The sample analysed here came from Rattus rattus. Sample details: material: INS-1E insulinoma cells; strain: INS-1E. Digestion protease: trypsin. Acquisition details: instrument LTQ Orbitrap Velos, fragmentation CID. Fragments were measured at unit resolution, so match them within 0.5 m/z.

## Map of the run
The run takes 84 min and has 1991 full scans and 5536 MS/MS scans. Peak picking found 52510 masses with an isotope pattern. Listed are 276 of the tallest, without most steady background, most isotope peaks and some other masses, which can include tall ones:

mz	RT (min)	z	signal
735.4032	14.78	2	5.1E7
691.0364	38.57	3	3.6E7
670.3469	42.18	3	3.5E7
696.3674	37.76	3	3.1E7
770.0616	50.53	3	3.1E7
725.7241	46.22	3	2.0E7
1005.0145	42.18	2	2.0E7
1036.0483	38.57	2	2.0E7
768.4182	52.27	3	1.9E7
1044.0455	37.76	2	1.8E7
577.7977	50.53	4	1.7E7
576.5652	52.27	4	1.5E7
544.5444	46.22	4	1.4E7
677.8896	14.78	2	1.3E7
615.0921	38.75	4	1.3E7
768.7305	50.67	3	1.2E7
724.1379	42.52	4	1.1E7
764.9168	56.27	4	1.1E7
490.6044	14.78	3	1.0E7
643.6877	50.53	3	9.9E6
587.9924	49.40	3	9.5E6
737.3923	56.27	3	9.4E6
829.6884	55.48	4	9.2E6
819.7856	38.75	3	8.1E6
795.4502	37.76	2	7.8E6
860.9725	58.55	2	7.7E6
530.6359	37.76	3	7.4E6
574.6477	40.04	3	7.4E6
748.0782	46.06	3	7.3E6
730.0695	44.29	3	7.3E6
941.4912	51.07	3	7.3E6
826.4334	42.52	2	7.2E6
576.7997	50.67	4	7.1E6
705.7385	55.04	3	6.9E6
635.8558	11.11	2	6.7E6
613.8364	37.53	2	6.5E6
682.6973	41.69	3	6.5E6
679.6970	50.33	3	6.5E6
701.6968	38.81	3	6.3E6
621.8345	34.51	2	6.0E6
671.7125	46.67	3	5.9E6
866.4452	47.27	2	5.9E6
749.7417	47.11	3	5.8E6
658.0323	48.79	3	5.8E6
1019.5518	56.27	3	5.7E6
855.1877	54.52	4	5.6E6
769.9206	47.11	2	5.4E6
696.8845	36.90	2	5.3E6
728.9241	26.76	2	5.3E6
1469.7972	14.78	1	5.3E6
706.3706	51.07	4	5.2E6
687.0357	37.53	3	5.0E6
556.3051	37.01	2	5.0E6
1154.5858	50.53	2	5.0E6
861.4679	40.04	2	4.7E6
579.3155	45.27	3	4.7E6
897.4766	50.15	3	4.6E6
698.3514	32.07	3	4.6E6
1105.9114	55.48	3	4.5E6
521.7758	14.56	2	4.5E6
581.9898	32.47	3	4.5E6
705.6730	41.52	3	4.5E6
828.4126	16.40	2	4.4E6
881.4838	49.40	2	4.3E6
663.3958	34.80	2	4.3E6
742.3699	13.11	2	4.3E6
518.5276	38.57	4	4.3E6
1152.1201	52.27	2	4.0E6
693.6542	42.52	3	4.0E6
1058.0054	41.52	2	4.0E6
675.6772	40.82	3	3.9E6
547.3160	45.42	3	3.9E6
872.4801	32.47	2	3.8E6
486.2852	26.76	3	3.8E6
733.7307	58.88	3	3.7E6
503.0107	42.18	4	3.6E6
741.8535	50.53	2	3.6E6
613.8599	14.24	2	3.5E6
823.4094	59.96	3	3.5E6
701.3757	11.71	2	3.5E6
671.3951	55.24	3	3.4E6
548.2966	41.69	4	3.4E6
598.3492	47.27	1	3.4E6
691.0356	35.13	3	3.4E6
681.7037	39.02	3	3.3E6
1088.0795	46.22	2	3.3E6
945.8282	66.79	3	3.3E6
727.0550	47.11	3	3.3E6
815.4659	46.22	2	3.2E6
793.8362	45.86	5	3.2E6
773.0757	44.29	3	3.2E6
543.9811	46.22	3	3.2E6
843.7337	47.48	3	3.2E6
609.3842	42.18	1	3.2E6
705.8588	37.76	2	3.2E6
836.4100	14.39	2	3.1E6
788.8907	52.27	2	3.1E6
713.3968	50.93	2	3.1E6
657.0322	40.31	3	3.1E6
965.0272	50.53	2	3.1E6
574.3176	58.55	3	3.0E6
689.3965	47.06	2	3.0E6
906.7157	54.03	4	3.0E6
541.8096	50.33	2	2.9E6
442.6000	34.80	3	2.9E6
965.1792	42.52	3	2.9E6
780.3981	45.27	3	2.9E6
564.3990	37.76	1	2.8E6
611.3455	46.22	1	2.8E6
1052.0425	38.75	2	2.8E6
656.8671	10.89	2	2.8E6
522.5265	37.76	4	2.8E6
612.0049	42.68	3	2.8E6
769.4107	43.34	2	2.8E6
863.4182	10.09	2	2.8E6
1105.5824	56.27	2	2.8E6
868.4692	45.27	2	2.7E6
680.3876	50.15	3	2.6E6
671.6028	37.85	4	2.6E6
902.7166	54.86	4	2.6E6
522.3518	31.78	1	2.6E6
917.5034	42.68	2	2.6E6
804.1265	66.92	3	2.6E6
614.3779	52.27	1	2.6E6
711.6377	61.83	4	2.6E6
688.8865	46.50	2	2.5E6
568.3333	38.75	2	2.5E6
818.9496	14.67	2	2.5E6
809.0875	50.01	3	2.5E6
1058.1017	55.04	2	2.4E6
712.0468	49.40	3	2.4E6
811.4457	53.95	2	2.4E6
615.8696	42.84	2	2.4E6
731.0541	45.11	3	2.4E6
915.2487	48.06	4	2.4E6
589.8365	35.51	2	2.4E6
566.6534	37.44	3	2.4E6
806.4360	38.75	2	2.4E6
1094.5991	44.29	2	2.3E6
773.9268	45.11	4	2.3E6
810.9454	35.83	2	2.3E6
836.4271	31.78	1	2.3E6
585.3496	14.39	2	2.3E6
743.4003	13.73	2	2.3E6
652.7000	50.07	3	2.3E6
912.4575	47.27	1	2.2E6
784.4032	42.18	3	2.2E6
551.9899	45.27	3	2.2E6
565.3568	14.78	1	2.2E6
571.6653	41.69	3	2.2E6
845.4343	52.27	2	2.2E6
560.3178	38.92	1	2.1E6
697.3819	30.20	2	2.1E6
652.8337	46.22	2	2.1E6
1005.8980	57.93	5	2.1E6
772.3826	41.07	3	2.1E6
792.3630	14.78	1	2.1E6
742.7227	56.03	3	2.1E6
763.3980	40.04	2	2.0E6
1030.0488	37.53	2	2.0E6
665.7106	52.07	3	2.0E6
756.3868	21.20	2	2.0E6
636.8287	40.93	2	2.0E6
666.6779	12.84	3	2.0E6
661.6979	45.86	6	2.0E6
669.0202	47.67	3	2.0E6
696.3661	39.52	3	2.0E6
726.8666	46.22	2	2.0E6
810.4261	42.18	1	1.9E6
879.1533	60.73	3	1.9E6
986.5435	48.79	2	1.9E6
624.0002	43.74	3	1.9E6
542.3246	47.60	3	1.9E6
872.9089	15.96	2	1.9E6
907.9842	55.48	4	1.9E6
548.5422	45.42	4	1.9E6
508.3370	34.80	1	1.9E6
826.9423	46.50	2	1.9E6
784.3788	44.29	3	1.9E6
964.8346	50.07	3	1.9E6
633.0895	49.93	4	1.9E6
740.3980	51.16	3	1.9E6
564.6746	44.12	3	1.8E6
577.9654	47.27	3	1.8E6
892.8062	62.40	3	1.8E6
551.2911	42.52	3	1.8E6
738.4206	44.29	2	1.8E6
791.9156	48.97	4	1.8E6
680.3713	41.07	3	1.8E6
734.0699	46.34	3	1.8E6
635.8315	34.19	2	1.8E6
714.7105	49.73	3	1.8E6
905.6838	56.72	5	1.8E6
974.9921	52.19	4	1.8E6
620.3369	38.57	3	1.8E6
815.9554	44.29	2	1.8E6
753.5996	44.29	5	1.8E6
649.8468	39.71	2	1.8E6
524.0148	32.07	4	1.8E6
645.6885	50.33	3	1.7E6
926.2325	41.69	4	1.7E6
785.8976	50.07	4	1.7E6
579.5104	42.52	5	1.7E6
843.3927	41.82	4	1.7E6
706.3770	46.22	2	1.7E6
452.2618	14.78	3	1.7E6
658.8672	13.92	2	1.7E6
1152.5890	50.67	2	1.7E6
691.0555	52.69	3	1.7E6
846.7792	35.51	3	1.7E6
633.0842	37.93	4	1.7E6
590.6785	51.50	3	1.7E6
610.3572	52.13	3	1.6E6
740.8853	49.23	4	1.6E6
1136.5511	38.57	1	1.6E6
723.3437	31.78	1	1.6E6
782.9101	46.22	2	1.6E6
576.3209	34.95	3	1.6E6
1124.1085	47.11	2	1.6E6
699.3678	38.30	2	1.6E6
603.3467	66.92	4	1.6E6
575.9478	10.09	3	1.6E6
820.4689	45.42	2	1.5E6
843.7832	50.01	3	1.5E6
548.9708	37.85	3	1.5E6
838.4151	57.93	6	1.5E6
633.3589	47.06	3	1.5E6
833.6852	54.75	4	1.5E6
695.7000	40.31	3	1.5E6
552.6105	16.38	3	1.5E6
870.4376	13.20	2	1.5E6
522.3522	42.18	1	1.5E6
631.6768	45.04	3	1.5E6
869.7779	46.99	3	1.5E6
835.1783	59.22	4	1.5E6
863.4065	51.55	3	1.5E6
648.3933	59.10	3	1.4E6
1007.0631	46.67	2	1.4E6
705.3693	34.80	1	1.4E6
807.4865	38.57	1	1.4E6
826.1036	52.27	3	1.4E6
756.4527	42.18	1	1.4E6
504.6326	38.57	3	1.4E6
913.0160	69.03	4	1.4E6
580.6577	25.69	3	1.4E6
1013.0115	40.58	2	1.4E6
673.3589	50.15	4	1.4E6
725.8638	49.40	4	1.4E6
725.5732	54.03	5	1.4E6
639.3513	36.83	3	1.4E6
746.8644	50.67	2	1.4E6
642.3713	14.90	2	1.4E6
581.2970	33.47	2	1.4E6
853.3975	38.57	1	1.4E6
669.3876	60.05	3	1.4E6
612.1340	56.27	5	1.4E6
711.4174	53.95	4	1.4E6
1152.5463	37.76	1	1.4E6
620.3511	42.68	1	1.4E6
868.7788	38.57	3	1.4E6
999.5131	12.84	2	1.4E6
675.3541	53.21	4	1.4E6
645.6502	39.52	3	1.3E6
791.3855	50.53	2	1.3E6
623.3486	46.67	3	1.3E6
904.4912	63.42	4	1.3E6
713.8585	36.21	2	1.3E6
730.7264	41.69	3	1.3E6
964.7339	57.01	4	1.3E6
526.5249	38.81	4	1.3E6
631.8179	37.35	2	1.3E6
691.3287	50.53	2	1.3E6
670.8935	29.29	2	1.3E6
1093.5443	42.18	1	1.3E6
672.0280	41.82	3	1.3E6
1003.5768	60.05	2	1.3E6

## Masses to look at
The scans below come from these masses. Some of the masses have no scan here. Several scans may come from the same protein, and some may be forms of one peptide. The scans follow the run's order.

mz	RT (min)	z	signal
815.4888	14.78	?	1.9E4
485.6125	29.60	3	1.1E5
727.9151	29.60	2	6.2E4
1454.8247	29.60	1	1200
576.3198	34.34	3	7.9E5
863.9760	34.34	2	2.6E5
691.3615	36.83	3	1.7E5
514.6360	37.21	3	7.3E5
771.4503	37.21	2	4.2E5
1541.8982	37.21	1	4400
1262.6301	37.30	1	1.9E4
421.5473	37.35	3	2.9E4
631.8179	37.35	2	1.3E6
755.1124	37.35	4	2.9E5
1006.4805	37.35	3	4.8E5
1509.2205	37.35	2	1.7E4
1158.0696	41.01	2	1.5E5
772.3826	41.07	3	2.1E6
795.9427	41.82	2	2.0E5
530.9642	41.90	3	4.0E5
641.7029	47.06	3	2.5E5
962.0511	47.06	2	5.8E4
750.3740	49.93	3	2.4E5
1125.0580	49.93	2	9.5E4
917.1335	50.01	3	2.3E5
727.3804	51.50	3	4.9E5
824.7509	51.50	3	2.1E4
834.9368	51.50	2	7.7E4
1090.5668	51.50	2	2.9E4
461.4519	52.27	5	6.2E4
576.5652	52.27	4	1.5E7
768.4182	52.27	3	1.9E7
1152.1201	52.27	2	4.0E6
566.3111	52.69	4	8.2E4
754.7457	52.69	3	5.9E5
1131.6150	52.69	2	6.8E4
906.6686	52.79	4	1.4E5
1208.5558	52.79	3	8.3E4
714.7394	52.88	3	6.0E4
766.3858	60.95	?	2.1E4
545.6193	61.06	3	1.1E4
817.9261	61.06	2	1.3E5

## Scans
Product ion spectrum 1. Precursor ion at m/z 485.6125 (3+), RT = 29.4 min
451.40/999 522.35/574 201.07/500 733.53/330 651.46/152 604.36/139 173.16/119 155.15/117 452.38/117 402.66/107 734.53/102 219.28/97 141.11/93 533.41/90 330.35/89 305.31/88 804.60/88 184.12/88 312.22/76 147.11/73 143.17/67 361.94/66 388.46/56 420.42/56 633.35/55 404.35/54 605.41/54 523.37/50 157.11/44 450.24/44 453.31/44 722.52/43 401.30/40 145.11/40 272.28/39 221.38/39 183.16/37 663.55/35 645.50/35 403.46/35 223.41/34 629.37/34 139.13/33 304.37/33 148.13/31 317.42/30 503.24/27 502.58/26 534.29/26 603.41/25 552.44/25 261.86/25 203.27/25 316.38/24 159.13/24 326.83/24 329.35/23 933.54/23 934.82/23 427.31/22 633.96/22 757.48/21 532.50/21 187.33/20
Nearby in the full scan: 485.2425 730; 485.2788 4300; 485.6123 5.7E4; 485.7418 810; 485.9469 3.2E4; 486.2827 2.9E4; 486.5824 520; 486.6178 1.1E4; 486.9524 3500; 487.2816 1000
Best hit: (itraq8)-DLAEAEAK(itraq8) [99%]
Protein: a variant or close relative of Microtubule-actin cross-linking factor 1 (Macf1, D3ZHV2, Rattus norvegicus)
Peak labels: 361.94 y4²⁺, 402.66 b5²⁺, 420.42 b1, 451.40 y1, 452.38 y1 13C, 522.35 y2, 523.37 y2 13C, 533.41 b2, 534.29 b2 13C, 604.36 b3, 605.41 b3 13C, 651.46 y3, 722.52 y4, 733.53 b4, 734.53 b4 13C, 804.60 b5, 933.54 b6

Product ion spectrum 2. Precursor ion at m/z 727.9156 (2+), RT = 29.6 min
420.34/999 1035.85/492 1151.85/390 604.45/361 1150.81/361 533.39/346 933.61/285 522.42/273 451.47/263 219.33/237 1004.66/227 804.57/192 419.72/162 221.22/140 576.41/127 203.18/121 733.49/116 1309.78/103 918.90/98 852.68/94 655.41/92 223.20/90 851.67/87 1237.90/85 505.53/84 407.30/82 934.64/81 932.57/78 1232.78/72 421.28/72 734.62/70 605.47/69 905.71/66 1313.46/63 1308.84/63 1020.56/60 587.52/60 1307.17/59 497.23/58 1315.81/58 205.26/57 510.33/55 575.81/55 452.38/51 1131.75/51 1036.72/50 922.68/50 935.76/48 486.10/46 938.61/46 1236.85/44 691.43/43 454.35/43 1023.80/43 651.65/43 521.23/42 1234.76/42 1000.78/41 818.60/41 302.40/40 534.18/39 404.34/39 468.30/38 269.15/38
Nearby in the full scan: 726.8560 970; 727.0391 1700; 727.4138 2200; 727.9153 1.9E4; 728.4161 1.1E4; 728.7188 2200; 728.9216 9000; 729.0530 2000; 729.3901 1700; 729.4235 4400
Same neutral mass as scan 1, in a different charge state and at about the same time. The peaks in common include scan 1's b2, b3, b4, b5, b6, y1, y2 and y3.
Best hit: (itraq8)-DLAEAEAK(itraq8) [99%]
Protein: a variant or close relative of Microtubule-actin cross-linking factor 1 (Macf1, D3ZHV2, Rattus norvegicus)
Peak labels: 420.34 b1, 421.28 b1 13C, 451.47 y1, 452.38 y1 13C, 505.53 a2 or y2-NH3, 522.42 y2, 533.39 b2, 576.41 a3, 604.45 b3, 605.47 b3 13C, 651.65 y3, 733.49 b4, 734.62 b4 13C, 804.57 b5, 851.67 y5, 922.68 y6, 933.61 b6, 934.64 b6 13C, 1004.66 b7, 1035.85 y7, 1036.72 y7 13C

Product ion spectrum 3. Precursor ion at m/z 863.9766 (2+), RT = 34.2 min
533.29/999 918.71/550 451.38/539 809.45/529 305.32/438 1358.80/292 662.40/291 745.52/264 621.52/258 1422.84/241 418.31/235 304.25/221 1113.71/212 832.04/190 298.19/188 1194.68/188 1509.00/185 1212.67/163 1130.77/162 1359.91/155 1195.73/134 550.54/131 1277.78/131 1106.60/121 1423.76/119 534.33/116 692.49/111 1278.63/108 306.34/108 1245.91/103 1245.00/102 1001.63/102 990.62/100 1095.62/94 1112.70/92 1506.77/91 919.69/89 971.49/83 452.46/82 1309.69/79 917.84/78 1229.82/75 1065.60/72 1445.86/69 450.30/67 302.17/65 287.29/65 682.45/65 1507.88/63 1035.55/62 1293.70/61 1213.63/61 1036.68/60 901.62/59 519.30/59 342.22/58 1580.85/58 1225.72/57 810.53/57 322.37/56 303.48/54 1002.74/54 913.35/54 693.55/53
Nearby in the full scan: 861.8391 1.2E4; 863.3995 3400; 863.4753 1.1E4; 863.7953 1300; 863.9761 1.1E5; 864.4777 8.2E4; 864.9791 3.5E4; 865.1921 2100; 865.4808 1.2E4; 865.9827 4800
Best hit: (itraq8)-IDEM(ox)PEAAVK(itraq8) [99%]
Protein: Hepatoma-derived growth factor (Hdgf, Q8VHK7, Rattus norvegicus)
Peak labels: 418.31 b1, 451.38 y1, 452.46 y1 13C, 533.29 b2, 534.33 b2 13C, 550.54 y2, 621.52 y3, 662.40 b3, 692.49 y4, 693.55 y4 13C, 809.45 b4, 810.53 b4 13C, 901.62 y6-NH3, 918.71 y6, 919.69 y6 13C, 1035.55 b6, 1065.60 y7, 1106.60 b7, 1194.68 y8, 1195.73 y8 13C, 1309.69 y9

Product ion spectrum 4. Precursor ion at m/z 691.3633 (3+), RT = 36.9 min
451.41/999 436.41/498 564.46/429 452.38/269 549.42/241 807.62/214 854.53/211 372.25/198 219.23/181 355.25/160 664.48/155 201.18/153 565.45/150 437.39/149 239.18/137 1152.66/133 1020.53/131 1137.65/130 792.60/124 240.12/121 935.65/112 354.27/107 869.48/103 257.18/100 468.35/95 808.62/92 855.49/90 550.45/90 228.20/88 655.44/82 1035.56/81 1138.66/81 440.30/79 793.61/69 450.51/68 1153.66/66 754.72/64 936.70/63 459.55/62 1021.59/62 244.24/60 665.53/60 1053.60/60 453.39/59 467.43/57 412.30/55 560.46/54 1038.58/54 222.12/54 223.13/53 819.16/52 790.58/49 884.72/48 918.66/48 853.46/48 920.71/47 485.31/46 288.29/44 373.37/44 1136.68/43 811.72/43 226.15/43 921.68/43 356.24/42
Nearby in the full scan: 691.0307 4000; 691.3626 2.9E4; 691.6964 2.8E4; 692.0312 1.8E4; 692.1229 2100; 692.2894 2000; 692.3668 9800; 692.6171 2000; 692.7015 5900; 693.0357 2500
Best hit: (itraq8)-EETM(ox)PNM(ox)LPELK(itraq8) [30%]
Protein: Dehydrogenase/reductase SDR family member 4 (Dhrs2, D3ZEZ3, Rattus norvegicus), if the peptide is right
Peak labels: 451.41 y1, 452.38 y1 13C, 564.46 y2, 565.45 y2 13C, 664.48 b3, 665.53 b3 13C, 790.58 y4

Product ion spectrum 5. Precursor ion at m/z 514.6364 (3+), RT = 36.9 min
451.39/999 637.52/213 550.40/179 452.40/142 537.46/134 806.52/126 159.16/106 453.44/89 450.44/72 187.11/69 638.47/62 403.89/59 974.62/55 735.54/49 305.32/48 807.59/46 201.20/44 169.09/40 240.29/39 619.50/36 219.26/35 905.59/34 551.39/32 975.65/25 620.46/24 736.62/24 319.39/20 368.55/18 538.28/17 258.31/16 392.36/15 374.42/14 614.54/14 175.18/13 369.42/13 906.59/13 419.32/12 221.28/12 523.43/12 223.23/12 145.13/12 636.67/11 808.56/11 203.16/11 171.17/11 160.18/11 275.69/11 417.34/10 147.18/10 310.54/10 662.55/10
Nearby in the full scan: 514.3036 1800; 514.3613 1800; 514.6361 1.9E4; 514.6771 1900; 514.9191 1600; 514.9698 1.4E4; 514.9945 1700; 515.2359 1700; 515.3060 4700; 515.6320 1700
Best hit: (itraq8)-SDLDAVSVK(itraq8) [99%]
Protein: Microtubule-actin cross-linking factor 1 (Macf1, D3ZHV2, Rattus norvegicus)
Peak labels: 319.39 y3²⁺, 403.89 b5²⁺, 451.39 y1, 452.40 y1 13C, 537.46 b8-H2O²⁺, 550.40 y2, 551.39 y2 13C, 619.50 y3-H2O, 637.52 y3, 638.47 y3 13C, 735.54 b4, 806.52 b5, 905.59 b6, 906.59 b6 13C, 974.62 b7-H2O, 975.65 b7-H2O 13C

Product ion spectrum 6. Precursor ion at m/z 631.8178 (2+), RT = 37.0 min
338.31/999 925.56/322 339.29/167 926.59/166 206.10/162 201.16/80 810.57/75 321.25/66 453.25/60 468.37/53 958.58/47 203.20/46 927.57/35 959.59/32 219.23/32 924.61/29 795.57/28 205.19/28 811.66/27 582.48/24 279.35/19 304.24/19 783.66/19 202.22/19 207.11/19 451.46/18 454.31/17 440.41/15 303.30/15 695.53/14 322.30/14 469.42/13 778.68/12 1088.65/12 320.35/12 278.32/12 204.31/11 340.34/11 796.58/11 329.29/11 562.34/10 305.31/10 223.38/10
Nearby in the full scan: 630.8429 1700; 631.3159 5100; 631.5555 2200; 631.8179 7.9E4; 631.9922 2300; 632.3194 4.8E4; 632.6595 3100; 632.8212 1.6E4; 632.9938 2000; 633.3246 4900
Best hit: (itraq8)-YNLDDYR [99%]
Protein: E3 ubiquitin-protein ligase UBR4 (Ubr4, Q2TL32, Rattus norvegicus)
Peak labels: 321.25 y2-NH3, 338.31 y2, 453.25 y3, 454.31 y3 13C, 468.37 b1, 469.42 b1 13C, 582.48 b2, 795.57 y6, 796.58 y6 13C, 810.57 b4, 811.66 b4 13C, 925.56 b5, 926.59 b5 13C, 1088.65 b6

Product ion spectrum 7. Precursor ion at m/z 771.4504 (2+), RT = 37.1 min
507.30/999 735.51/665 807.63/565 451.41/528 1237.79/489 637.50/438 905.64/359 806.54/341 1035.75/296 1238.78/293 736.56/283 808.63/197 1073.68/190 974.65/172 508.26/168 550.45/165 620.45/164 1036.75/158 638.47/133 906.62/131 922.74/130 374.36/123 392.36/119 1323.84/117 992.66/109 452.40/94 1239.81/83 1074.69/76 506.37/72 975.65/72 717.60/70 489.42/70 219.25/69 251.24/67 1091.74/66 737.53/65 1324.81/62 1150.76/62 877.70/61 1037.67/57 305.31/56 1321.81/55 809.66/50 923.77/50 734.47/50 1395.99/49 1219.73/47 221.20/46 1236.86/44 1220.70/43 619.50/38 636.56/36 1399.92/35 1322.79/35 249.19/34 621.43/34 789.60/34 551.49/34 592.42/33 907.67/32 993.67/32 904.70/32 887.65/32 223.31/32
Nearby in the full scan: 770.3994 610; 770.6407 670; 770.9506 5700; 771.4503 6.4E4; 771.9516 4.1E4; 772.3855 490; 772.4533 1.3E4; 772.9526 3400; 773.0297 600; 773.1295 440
The same neutral mass as scan 5, at another charge and at about the same time. Shared peaks include that scan's b4, b5, b6, y1, y2 and y3.
Best hit: (itraq8)-SDLDAVSVK(itraq8) [99%]
Protein: Microtubule-actin cross-linking factor 1 (Macf1, D3ZHV2, Rattus norvegicus)
Peak labels: 392.36 b1, 451.41 y1, 452.40 y1 13C, 489.42 b2-H2O, 507.30 b2, 508.26 b2 13C, 550.45 y2, 551.49 y2 13C, 592.42 a3, 619.50 y3-H2O, 620.45 b3, 621.43 b3 13C, 637.50 y3, 638.47 y3 13C, 717.60 b4-H2O, 735.51 b4, 736.56 y4, 737.53 y4 13C, 789.60 y5-H2O, 806.54 b5, 807.63 y5, 808.63 y5 13C, 887.65 b6-H2O, 904.70 y6-H2O, 905.64 b6, 906.62 b6 13C, 922.74 y6, 923.77 y6 13C, 974.65 b7-H2O, 975.65 b7-H2O 13C, 992.66 b7, 993.67 b7 13C, 1035.75 y7, 1036.75 y7 13C, 1073.68 b8-H2O, 1091.74 b8, 1150.76 y8

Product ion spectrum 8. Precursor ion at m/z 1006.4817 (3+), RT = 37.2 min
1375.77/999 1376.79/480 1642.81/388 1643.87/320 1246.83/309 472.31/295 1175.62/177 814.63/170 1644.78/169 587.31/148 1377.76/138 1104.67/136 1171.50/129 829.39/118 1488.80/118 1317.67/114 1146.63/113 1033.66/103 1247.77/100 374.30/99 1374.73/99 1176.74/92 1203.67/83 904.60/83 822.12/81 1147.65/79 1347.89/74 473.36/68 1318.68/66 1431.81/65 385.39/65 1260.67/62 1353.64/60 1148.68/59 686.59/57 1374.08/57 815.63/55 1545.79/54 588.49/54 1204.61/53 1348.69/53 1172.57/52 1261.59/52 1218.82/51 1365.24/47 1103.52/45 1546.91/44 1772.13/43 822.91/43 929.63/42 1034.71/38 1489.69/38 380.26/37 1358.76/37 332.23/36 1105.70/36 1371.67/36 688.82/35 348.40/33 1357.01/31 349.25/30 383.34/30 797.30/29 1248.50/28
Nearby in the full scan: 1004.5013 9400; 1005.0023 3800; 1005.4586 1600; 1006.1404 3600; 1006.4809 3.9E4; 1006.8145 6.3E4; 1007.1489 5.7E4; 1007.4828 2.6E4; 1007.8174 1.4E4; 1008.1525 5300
Best hit: (itraq8)-SRNLEEAAAEPGGGGGGGGC(cam)DQVDSIPR [99%]
Protein: Inner nuclear membrane protein Man1 (Lemd3, A0A8I6GK62, Rattus norvegicus)
Peak labels: 385.39 y3, 472.31 y4, 473.36 y4 13C, 587.31 y5, 686.59 y6, 814.63 y7, 815.63 y7 13C, 822.12 y18²⁺, 904.60 b5, 929.63 y8, 1033.66 b6, 1034.71 b6 13C, 1104.67 b7, 1105.70 b7 13C, 1146.63 y10, 1147.65 y10 13C, 1175.62 b8, 1176.74 b8 13C, 1203.67 y11, 1204.61 y11 13C, 1218.82 a9, 1246.83 b9, 1247.77 b9 13C, 1260.67 y12, 1261.59 y12 13C, 1317.67 y13, 1318.68 y13 13C, 1347.89 a10, 1358.76 b10-NH3, 1374.73 y14, 1375.77 b10, 1376.79 b10 13C, 1431.81 y15, 1488.80 y16, 1489.69 y16 13C, 1545.79 y17, 1546.91 y17 13C, 1642.81 y18

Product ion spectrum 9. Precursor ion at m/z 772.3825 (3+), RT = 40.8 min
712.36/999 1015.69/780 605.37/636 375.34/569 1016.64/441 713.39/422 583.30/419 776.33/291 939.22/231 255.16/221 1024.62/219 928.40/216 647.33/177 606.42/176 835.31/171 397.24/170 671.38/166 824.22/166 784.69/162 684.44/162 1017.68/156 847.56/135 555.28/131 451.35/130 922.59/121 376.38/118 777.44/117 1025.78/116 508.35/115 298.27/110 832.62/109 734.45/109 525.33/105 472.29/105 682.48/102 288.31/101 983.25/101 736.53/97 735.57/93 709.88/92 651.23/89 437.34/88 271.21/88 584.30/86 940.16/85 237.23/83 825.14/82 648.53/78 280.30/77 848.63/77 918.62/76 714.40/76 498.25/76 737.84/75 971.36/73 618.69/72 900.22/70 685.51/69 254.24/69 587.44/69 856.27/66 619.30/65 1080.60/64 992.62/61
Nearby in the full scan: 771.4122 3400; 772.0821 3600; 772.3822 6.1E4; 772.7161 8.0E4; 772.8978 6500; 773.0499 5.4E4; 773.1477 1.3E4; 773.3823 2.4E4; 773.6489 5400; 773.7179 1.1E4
Best hit: (ac)-M(ox)DRGEEPLSARPALETESLR [99%]
Protein: Selenoprotein S (Ratsg2, A6JBP8, Rattus norvegicus)
Peak labels: 288.31 y2, 375.34 y3, 376.38 y3 13C, 437.34 b7²⁺, 587.44 y5-H2O, 605.37 y5, 606.42 y5 13C, 647.33 b5, 648.53 b5 13C, 651.23 b11²⁺, 734.45 y6, 776.33 b6, 777.44 b6 13C, 835.31 y15²⁺, 847.56 y7, 848.63 y7 13C, 918.62 y8, 928.40 y17²⁺, 1015.69 y9, 1016.64 y9 13C

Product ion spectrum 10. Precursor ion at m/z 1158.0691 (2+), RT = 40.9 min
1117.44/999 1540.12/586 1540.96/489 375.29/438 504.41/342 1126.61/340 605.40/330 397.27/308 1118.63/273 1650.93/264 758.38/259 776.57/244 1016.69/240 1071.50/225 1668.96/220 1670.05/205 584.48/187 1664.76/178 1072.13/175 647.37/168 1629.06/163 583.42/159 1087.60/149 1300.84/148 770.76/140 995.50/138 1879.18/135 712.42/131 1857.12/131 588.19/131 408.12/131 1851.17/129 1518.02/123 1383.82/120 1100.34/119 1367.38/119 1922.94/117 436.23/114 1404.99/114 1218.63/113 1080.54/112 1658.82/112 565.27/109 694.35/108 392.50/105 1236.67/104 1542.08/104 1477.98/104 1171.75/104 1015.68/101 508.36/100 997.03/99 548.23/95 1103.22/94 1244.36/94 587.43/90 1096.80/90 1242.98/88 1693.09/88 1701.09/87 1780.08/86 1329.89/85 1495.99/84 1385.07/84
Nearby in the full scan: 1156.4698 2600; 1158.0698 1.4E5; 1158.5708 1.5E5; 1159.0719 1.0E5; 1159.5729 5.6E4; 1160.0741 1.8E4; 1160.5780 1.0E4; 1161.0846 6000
The same neutral mass as scan 9, at another charge and at about the same time. Recurring here: scan 9's b5, b6, y3, y5 and y9.
Best hit: (ac)-M(ox)DRGEEPLSARPALETESLR [99%]
Protein: Selenoprotein S (Ratsg2, A6JBP8, Rattus norvegicus)
Peak labels: 375.29 y3, 504.41 y4, 587.43 y5-H2O, 605.40 y5, 647.37 b5, 758.38 b6-H2O, 770.76 y14²⁺, 776.57 b6, 1015.68 y9, 1126.61 b10-H2O, 1171.75 y10, 1242.98 y11, 1300.84 b11, 1329.89 y12, 1540.12 y14, 1540.96 y14 13C, 1650.93 y15-H2O, 1668.96 y15, 1670.05 y15 13C, 1780.08 y16-H2O, 1922.94 b17-H2O

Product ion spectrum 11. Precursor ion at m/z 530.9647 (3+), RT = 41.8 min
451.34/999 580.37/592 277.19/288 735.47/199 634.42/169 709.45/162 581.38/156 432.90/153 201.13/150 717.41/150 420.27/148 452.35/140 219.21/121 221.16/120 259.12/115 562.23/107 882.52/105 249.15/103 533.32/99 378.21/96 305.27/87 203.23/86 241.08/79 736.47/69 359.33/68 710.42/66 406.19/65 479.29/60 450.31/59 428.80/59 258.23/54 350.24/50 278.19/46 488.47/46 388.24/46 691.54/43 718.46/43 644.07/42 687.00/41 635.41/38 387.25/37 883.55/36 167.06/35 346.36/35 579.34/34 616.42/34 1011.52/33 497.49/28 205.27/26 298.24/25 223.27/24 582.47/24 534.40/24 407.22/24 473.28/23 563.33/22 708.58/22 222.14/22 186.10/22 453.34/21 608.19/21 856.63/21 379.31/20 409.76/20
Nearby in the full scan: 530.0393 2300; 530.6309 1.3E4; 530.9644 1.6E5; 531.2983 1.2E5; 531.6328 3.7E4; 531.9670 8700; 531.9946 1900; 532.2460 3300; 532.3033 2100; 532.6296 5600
Best hit: (itraq8)-DLTTFEEK(itraq8) [99%]
Protein: Guanine nucleotide exchange factor DBS (Mcf2l, Q63406, Rattus norvegicus)
Peak labels: 420.27 b1, 428.80 y4²⁺, 432.90 b5-H2O²⁺, 451.34 y1, 452.35 y1 13C, 479.29 y5²⁺, 533.32 b2, 534.40 b2 13C, 580.37 y2, 581.38 y2 13C, 616.42 b3-H2O, 634.42 b3, 635.41 b3 13C, 709.45 y3, 710.42 y3 13C, 717.41 b4-H2O, 718.46 b4-H2O 13C, 735.47 b4, 736.47 b4 13C, 856.63 y4, 882.52 b5, 883.55 b5 13C, 1011.52 b6

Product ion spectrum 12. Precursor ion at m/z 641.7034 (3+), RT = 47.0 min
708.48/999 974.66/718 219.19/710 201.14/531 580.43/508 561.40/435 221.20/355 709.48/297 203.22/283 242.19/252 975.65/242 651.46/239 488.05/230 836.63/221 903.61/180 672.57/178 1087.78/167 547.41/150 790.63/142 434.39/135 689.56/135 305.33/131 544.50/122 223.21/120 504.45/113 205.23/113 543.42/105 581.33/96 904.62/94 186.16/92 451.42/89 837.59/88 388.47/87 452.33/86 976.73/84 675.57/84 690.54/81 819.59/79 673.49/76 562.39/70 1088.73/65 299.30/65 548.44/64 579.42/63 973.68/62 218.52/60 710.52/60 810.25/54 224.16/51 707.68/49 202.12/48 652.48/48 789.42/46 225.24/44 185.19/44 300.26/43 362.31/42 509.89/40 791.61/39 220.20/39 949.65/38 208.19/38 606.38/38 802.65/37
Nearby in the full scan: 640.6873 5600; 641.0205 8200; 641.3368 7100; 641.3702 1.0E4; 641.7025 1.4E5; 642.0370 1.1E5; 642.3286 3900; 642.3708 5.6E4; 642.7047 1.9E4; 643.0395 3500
Best hit: (itraq8)-ELQDLALQGAK(itraq8)E [99%]
Protein: Chromogranin-A (Chga, P10354, Rattus norvegicus)
Peak labels: 434.39 b1, 488.05 b6²⁺, 544.50 b7²⁺, 547.41 b2, 548.44 b2 13C, 580.43 y2, 581.33 y2 13C, 651.46 y3, 652.48 y3 13C, 672.57 b10²⁺, 675.57 b3, 708.48 y4, 709.48 y4 13C, 790.63 b4, 791.61 b4 13C, 819.59 y5-NH3, 836.63 y5, 837.59 y5 13C, 903.61 b5, 904.62 b5 13C, 949.65 y6, 974.66 b6, 975.65 b6 13C, 1087.78 b7, 1088.73 b7 13C

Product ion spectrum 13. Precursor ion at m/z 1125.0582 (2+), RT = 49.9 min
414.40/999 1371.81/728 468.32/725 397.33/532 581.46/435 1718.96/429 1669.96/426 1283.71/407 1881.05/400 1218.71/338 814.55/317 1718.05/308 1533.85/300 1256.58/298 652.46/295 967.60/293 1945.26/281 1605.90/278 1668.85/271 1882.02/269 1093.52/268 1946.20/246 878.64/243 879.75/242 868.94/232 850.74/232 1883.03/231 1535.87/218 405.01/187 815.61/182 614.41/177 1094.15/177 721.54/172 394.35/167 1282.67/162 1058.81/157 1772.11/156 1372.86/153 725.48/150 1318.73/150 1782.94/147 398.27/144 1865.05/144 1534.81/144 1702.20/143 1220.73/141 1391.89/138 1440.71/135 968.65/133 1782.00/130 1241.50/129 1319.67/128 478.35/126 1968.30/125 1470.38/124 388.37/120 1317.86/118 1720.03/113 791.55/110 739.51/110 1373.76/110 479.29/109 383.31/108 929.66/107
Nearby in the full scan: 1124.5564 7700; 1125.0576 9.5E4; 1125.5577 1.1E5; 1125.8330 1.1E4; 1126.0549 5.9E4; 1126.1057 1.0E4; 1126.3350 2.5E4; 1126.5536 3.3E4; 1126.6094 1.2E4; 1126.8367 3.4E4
Best hit: (itraq8)-YIASEVC(cam)EDSITVGM(ox)VR [99%]
Protein: DNA (cytosine-5)-methyltransferase 3A (Dnmt3a, Q1LZ53, Rattus norvegicus)
Peak labels: 468.32 b1, 478.35 y4, 581.46 b2, 652.46 b3, 721.54 b4-H2O, 739.51 b4, 791.55 y7, 878.64 y8, 967.60 b6, 968.65 b6 13C, 1256.58 b8, 1282.67 y11, 1371.81 b9, 1372.86 b9 13C, 1440.71 b10-H2O, 1668.85 y15, 1782.00 y16, 1782.94 y16 13C

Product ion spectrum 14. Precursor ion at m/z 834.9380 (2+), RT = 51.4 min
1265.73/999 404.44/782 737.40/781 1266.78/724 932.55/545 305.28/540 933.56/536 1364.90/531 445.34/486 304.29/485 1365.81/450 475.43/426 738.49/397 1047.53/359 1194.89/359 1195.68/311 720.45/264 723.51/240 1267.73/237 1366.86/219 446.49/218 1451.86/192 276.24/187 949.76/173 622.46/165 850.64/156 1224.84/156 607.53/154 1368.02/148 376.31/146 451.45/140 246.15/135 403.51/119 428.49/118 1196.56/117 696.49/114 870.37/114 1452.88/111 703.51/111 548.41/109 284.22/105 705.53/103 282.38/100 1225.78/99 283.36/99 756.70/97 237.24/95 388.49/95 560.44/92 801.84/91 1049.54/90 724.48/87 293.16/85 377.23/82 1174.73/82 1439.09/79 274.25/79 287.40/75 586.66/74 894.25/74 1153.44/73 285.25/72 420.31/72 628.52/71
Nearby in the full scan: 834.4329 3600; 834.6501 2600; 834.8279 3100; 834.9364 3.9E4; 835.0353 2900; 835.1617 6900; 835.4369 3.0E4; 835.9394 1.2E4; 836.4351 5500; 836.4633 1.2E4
Best hit: (itraq8)-VAFDIVC(cam)DNVGR [99%]
Protein: FAS-associated death domain protein (Fadd, Q8R2E7, Rattus norvegicus)
Peak labels: 376.31 a1, 404.44 b1, 445.34 y4, 475.43 b2, 560.44 y5, 622.46 b3, 720.45 y6, 737.40 b4, 738.49 b4 13C, 850.64 b5, 932.55 y8, 949.76 b6, 1047.53 y9, 1224.84 b8, 1225.78 b8 13C, 1265.73 y11, 1266.78 y11 13C

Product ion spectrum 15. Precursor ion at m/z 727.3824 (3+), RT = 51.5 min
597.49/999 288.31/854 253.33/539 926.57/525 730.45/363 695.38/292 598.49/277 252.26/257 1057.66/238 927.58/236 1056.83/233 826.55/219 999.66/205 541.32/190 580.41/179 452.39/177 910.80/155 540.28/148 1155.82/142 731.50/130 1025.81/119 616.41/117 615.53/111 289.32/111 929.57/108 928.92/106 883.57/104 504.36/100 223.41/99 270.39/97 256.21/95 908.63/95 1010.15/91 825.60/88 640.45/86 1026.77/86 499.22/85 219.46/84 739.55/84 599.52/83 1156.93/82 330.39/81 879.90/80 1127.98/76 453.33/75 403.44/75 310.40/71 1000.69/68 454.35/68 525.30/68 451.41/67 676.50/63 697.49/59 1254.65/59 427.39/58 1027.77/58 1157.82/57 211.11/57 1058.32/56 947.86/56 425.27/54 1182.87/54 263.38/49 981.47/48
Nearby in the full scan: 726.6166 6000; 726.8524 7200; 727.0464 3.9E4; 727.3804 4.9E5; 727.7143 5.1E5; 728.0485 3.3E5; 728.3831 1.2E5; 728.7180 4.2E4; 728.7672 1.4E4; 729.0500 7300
Best hit: (itraq8)-FYDPTAGVVTLDGHDLR [99%]
Protein: Mitochondrial potassium channel ATP-binding subunit (Abcb8, Q5RKI8, Rattus norvegicus)
Peak labels: 288.31 y2, 403.44 y3, 452.39 b1, 504.36 y9-H2O²⁺, 580.41 y5-NH3, 597.49 y5, 598.49 y5 13C, 615.53 b2, 695.38 y6-NH3, 730.45 b3, 731.50 b3 13C, 825.60 y7, 908.63 y8-H2O, 926.57 y8, 927.58 y8 13C, 999.66 b6, 1000.69 b6 13C, 1025.81 y9, 1026.77 y9 13C, 1155.82 b8, 1156.93 b8 13C

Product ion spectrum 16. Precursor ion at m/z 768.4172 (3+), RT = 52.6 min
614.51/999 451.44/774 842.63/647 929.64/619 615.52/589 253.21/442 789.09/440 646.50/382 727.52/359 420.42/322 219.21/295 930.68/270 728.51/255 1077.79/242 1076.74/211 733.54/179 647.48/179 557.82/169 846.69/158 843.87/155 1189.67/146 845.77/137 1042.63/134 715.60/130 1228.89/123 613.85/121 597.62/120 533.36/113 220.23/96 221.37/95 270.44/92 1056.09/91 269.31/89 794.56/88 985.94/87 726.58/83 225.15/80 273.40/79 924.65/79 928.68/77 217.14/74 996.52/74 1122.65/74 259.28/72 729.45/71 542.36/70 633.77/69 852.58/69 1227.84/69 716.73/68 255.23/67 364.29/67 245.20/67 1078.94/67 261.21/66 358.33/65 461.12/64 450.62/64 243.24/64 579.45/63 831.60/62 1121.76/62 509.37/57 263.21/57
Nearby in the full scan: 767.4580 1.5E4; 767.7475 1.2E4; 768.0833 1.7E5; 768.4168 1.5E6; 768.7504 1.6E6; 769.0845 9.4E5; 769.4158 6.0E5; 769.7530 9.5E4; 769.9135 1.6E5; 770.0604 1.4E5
Best hit: (itraq8)-DLISHDELFSDIYK(itraq8) [99%]
Protein: Translationally-controlled tumor protein (Tpt1, P63029, Rattus norvegicus)
Peak labels: 364.29 y3²⁺, 420.42 b1, 451.44 y1, 533.36 b2, 557.82 b7²⁺, 614.51 y2, 646.50 b3, 647.48 b3 13C, 715.60 b4-H2O, 716.73 b4-H2O 13C, 727.52 y3, 733.54 b4, 789.09 b11²⁺, 842.63 y4, 845.77 b12²⁺, 852.58 b5-H2O, 929.64 y5, 930.68 y5 13C, 1076.74 y6, 1189.67 y7, 1227.84 b8

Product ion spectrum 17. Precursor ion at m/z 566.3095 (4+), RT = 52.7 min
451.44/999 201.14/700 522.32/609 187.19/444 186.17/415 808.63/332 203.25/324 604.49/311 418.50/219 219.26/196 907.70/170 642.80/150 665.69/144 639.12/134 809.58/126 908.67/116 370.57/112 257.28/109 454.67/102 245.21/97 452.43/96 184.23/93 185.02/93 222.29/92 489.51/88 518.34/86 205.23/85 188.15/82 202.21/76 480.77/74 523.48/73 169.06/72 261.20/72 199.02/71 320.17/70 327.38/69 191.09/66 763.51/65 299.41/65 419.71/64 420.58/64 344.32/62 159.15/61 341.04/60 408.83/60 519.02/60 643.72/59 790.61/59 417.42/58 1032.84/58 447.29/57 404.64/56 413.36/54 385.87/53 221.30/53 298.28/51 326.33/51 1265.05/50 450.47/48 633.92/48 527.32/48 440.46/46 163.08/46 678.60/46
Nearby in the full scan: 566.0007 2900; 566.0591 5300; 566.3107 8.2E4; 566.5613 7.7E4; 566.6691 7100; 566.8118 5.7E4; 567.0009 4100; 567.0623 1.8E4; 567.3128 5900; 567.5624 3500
Best hit: (itraq8)-LADFGVAGQLTDTM(ox)AK(itraq8) [99%]
Protein: Serine/threonine-protein kinase 3 (Stk3, O54748, Rattus norvegicus)
Peak labels: 385.87 y4²⁺, 418.50 b1, 451.44 y1, 452.43 y1 13C, 454.67 b6²⁺, 489.51 b2, 518.34 b8²⁺, 522.32 y2, 523.48 y2 13C, 604.49 b3, 639.12 b10²⁺, 642.80 y9²⁺, 678.60 y10²⁺, 790.61 b5-H2O, 808.63 b5, 809.58 b5 13C, 907.70 b6, 908.67 b6 13C

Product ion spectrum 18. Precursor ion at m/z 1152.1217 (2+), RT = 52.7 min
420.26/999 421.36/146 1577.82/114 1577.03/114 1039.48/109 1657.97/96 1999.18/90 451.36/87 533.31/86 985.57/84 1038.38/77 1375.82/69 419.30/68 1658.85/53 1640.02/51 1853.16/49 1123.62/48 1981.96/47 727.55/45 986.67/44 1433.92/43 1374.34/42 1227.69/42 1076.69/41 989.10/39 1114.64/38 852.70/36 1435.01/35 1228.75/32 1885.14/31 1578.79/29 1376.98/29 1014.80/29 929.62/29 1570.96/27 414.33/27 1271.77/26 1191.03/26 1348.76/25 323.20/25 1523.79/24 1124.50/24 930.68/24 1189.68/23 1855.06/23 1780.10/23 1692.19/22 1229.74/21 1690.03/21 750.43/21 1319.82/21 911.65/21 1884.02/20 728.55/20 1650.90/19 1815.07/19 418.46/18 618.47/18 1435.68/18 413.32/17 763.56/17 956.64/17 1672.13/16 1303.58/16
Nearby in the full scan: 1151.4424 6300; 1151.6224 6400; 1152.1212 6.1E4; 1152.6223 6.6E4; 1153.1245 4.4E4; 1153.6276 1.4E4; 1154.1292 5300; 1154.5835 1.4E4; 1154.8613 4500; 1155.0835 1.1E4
Same neutral mass as scan 16, at another charge and at about the same time. Shared peaks include scan 16's b1, b2, b8, y1, y3, y5, y6 and y7.
Best hit: (itraq8)-DLISHDELFSDIYK(itraq8) [99%]
Protein: Translationally-controlled tumor protein (Tpt1, P63029, Rattus norvegicus)
Peak labels: 420.26 b1, 421.36 b1 13C, 451.36 y1, 533.31 b2, 618.47 a3, 727.55 y3, 728.55 y3 13C, 852.70 b5-H2O, 911.65 y5-H2O, 929.62 y5, 985.57 b6, 986.67 b6 13C, 1076.69 y6, 1114.64 b7, 1189.68 y7, 1227.69 b8, 1228.75 b8 13C, 1570.96 y10, 1577.03 b11, 1640.02 y11-H2O, 1657.97 y11, 1658.85 y11 13C, 1690.03 b12, 1853.16 b13

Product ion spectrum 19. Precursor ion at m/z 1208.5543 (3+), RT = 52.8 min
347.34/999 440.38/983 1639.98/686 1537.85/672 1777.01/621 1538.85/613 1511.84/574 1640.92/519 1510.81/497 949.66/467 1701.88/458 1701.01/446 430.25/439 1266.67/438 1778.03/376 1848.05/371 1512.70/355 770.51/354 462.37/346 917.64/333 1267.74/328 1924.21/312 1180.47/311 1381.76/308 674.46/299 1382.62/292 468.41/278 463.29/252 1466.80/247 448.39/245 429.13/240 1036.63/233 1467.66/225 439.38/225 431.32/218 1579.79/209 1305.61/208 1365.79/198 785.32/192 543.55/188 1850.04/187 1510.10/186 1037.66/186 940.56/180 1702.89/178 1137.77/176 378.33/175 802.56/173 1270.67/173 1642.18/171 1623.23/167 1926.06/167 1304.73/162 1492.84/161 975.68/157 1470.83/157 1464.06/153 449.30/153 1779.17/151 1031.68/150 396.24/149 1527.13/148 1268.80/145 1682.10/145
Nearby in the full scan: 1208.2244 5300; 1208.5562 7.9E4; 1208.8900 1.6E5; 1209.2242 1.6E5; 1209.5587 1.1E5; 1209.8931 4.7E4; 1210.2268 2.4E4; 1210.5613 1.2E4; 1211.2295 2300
Best hit: (itraq8)-YSSQFGGGSQYAYFHEEDETSFQLVDTAR [99%]
Protein: Eukaryotic translation initiation factor 3 subunit D (Eif3d, Q6AYK8, Rattus norvegicus)
Peak labels: 347.34 y3, 440.38 a1, 462.37 y4, 468.41 b1, 674.46 y6, 770.51 b4, 802.56 y7, 917.64 b5, 949.66 y8, 1031.68 b7, 1036.63 y9, 1037.66 y9 13C, 1137.77 y10, 1266.67 y11, 1267.74 y11 13C, 1381.76 y12, 1382.62 y12 13C, 1466.80 b11, 1467.66 b11 13C, 1492.84 y13-H2O, 1510.81 y13, 1511.84 y13 13C, 1537.85 b12, 1538.85 b12 13C, 1701.01 b13, 1701.88 b13 13C, 1777.01 y15, 1778.03 y15 13C, 1848.05 b14

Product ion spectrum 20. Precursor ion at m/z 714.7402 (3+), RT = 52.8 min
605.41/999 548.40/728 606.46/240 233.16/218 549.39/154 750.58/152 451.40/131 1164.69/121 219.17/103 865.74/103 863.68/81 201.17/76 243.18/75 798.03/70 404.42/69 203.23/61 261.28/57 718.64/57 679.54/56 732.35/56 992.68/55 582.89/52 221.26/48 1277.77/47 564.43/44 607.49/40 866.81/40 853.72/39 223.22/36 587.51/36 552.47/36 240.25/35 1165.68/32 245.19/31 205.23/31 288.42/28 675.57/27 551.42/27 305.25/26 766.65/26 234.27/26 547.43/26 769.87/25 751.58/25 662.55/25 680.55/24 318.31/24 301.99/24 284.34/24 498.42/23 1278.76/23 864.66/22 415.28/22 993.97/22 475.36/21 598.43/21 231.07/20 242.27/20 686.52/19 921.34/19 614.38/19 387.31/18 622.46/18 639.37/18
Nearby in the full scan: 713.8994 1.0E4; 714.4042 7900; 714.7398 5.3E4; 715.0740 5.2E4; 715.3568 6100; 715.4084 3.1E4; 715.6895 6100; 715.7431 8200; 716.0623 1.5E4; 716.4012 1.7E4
Best hit: (itraq8)-VM(ox)AGALEGDIFIGPK(itraq8) [80%] or (itraq8)-VM(ox)AGALEGDLFIGPK(itraq8) [20%]
The sequence fits with Ile and with Leu.
Protein: Alpha-centractin (Actr1a, P85515, Rattus norvegicus)
Peak labels for the leading candidate: 404.42 b1, 451.40 y1, 547.43 y7²⁺, 548.40 y2, 549.39 y2 13C, 551.42 b2, 582.89 b9²⁺, 587.51 y3-H2O, 605.41 y3, 606.46 y3 13C, 622.46 b3, 679.54 b4, 680.55 b4 13C, 718.64 y4, 750.58 b5, 751.58 b5 13C, 798.03 b13²⁺, 863.68 b6, 864.66 b6 13C, 865.74 y5, 866.81 y5 13C, 992.68 b7, 1164.69 b9, 1165.68 b9 13C, 1277.77 b10, 1278.76 b10 13C

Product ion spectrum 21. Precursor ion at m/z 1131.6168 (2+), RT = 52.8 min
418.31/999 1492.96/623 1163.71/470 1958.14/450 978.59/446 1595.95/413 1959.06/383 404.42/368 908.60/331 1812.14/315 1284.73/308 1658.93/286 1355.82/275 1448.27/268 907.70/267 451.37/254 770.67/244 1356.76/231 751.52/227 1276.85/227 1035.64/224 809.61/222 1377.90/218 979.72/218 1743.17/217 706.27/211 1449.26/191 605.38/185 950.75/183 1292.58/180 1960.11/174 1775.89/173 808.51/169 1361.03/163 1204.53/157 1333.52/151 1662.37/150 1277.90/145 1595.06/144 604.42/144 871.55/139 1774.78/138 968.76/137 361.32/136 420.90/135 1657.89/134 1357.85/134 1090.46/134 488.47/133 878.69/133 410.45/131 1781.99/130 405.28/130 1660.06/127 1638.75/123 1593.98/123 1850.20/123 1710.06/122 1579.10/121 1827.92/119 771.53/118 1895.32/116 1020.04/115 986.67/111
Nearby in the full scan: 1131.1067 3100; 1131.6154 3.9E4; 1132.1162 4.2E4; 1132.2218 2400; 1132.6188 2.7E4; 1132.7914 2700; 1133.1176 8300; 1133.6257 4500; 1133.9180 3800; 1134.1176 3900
The same neutral mass as scan 17, at another charge and at about the same time. Shared peaks include scan 17's b1, b3, b5, b6 and y1.
Best hit: (itraq8)-LADFGVAGQLTDTM(ox)AK(itraq8) [99%]
Protein: Serine/threonine-protein kinase 3 (Stk3, O54748, Rattus norvegicus)
Peak labels: 418.31 b1, 451.37 y1, 604.42 b3, 751.52 b4, 770.67 y4, 771.53 y4 13C, 808.51 b5, 878.69 y14-H2O²⁺, 907.70 b6, 978.59 b7, 979.72 b7 13C, 986.67 y6, 1035.64 b8, 1163.71 b9, 1276.85 b10, 1277.90 b10 13C, 1284.73 y9, 1355.82 y10, 1356.76 y10 13C, 1377.90 b11, 1492.96 b12, 1593.98 b13, 1595.06 b13 13C, 1658.93 y13, 1660.06 y13 13C, 1812.14 b15

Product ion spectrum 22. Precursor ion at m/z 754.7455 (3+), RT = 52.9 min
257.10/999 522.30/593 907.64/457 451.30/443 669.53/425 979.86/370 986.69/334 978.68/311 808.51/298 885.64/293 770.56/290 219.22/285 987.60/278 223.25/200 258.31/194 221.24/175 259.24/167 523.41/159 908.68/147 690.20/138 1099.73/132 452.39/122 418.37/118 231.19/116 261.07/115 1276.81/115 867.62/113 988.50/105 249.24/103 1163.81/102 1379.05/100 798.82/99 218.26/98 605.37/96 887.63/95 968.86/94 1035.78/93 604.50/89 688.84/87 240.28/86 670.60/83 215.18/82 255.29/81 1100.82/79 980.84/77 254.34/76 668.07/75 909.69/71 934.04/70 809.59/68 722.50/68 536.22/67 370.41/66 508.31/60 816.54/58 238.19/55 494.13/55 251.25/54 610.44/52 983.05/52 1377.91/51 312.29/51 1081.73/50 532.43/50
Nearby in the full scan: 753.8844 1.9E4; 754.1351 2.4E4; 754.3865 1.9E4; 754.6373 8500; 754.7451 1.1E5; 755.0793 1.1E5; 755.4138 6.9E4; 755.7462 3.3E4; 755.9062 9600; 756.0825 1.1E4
The same neutral mass as scan 21, in a different charge state and at about the same time. Recurring here: scan 21's b7, b8, b9, b10, b11, y1, y4 and y6.
Best hit: (itraq8)-LADFGVAGQLTDTM(ox)AK(itraq8) [99%]
Protein: Serine/threonine-protein kinase 3 (Stk3, O54748, Rattus norvegicus)
Peak labels: 418.37 b1, 451.30 y1, 452.39 y1 13C, 494.13 y6²⁺, 522.30 y2, 523.41 y2 13C, 604.50 b3, 669.53 y3, 670.60 y3 13C, 770.56 y4, 808.51 b5, 809.59 b5 13C, 867.62 y5-H2O, 885.64 y5, 887.63 y14²⁺, 907.64 b6, 908.68 b6 13C, 978.68 b7, 986.69 y6, 1035.78 b8, 1081.73 y7-H2O, 1099.73 y7, 1100.82 y7 13C, 1163.81 b9, 1276.81 b10, 1377.91 b11

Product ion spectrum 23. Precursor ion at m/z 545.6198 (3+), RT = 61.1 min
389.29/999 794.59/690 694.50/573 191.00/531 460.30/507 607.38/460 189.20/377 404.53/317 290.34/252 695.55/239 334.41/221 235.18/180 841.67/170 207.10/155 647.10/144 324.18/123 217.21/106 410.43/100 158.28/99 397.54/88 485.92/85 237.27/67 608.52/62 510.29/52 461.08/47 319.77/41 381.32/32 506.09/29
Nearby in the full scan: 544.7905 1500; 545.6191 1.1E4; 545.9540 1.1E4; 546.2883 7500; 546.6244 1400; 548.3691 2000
Best hit: (itraq8)-VQDFFSFAVDR [99%]
Protein: Dedicator of cytokinesis 11 (Dock11, A0A0G2JV16, Rattus norvegicus)
Peak labels: 158.28 y1-NH3, 290.34 y2, 389.29 y3, 404.53 b1, 460.30 y4, 485.92 y8-H2O²⁺, 506.09 b6-H2O²⁺, 607.38 y5, 608.52 y5 13C, 694.50 y6, 695.55 y6 13C, 794.59 b4, 841.67 y7

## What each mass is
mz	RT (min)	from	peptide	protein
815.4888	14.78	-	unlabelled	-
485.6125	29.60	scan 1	(itraq8)-DLAEAEAK(itraq8)	a variant or close relative of Macf1
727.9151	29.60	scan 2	(itraq8)-DLAEAEAK(itraq8)	a variant or close relative of Macf1
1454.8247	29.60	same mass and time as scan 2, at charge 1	(itraq8)-DLAEAEAK(itraq8)	a variant or close relative of Macf1
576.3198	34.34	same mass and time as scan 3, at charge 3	(itraq8)-IDEM(ox)PEAAVK(itraq8)	Hdgf
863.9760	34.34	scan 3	(itraq8)-IDEM(ox)PEAAVK(itraq8)	Hdgf
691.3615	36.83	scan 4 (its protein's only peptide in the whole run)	(itraq8)-EETM(ox)PNM(ox)LPELK(itraq8) (only a guess)	Dhrs2, if the peptide is right (rests on one peptide)
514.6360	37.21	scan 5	(itraq8)-SDLDAVSVK(itraq8)	Macf1
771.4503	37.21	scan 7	(itraq8)-SDLDAVSVK(itraq8)	Macf1
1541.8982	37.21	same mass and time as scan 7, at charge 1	(itraq8)-SDLDAVSVK(itraq8)	Macf1
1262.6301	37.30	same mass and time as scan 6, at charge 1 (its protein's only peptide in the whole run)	(itraq8)-YNLDDYR	Ubr4 (rests on one peptide)
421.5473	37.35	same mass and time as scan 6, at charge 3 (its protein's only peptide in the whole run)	(itraq8)-YNLDDYR	Ubr4 (rests on one peptide)
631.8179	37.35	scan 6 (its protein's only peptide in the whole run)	(itraq8)-YNLDDYR	Ubr4 (rests on one peptide)
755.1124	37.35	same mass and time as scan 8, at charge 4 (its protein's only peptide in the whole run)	(itraq8)-SRNLEEAAAEPGGGGGGGGC(cam)DQVDSIPR	Lemd3 (rests on one peptide)
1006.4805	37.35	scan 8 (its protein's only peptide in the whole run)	(itraq8)-SRNLEEAAAEPGGGGGGGGC(cam)DQVDSIPR	Lemd3 (rests on one peptide)
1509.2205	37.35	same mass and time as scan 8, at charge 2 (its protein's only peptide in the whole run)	(itraq8)-SRNLEEAAAEPGGGGGGGGC(cam)DQVDSIPR	Lemd3 (rests on one peptide)
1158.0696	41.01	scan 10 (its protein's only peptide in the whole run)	(ac)-M(ox)DRGEEPLSARPALETESLR	Ratsg2 (rests on one peptide)
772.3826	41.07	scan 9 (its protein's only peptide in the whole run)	(ac)-M(ox)DRGEEPLSARPALETESLR	Ratsg2 (rests on one peptide)
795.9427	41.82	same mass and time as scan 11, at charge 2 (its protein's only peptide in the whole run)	(itraq8)-DLTTFEEK(itraq8)	Mcf2l (rests on one peptide)
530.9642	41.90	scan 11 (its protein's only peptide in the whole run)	(itraq8)-DLTTFEEK(itraq8)	Mcf2l (rests on one peptide)
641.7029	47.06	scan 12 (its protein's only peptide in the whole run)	(itraq8)-ELQDLALQGAK(itraq8)E	Chga (rests on one peptide)
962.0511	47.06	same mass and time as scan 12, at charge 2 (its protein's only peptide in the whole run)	(itraq8)-ELQDLALQGAK(itraq8)E	Chga (rests on one peptide)
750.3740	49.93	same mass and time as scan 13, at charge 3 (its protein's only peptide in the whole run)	(itraq8)-YIASEVC(cam)EDSITVGM(ox)VR	Dnmt3a (rests on one peptide)
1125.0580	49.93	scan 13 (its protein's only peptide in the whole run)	(itraq8)-YIASEVC(cam)EDSITVGM(ox)VR	Dnmt3a (rests on one peptide)
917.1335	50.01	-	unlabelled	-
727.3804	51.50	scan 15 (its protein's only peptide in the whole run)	(itraq8)-FYDPTAGVVTLDGHDLR	Abcb8 (rests on one peptide)
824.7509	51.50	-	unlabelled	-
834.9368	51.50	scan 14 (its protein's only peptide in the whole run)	(itraq8)-VAFDIVC(cam)DNVGR	Fadd (rests on one peptide)
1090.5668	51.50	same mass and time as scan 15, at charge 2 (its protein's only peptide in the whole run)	(itraq8)-FYDPTAGVVTLDGHDLR	Abcb8 (rests on one peptide)
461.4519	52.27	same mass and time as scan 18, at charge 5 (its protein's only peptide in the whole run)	(itraq8)-DLISHDELFSDIYK(itraq8)	Tpt1 (rests on one peptide)
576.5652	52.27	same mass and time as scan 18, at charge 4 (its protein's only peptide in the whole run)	(itraq8)-DLISHDELFSDIYK(itraq8)	Tpt1 (rests on one peptide)
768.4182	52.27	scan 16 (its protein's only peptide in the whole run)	(itraq8)-DLISHDELFSDIYK(itraq8)	Tpt1 (rests on one peptide)
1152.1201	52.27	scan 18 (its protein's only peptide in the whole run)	(itraq8)-DLISHDELFSDIYK(itraq8)	Tpt1 (rests on one peptide)
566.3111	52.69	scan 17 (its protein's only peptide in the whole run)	(itraq8)-LADFGVAGQLTDTM(ox)AK(itraq8)	Stk3 (rests on one peptide)
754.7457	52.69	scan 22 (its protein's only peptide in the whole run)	(itraq8)-LADFGVAGQLTDTM(ox)AK(itraq8)	Stk3 (rests on one peptide)
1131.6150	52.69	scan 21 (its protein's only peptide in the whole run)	(itraq8)-LADFGVAGQLTDTM(ox)AK(itraq8)	Stk3 (rests on one peptide)
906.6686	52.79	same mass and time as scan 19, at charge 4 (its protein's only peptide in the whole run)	(itraq8)-YSSQFGGGSQYAYFHEEDETSFQLVDTAR	Eif3d (rests on one peptide)
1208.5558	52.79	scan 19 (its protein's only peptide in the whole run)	(itraq8)-YSSQFGGGSQYAYFHEEDETSFQLVDTAR	Eif3d (rests on one peptide)
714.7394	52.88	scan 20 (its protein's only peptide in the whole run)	(itraq8)-VM(ox)AGALEGDIFIGPK(itraq8) (I or L uncertain)	Actr1a (rests on one peptide)
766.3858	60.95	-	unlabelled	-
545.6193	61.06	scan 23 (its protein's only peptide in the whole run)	(itraq8)-VQDFFSFAVDR	Dock11 (rests on one peptide)
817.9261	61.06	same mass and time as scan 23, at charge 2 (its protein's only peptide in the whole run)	(itraq8)-VQDFFSFAVDR	Dock11 (rests on one peptide)

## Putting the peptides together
- Scans 1, 2, 5 and 7: 2 peptides of Microtubule-actin cross-linking factor 1 (Macf1, D3ZHV2, Rattus norvegicus) or of its close relatives.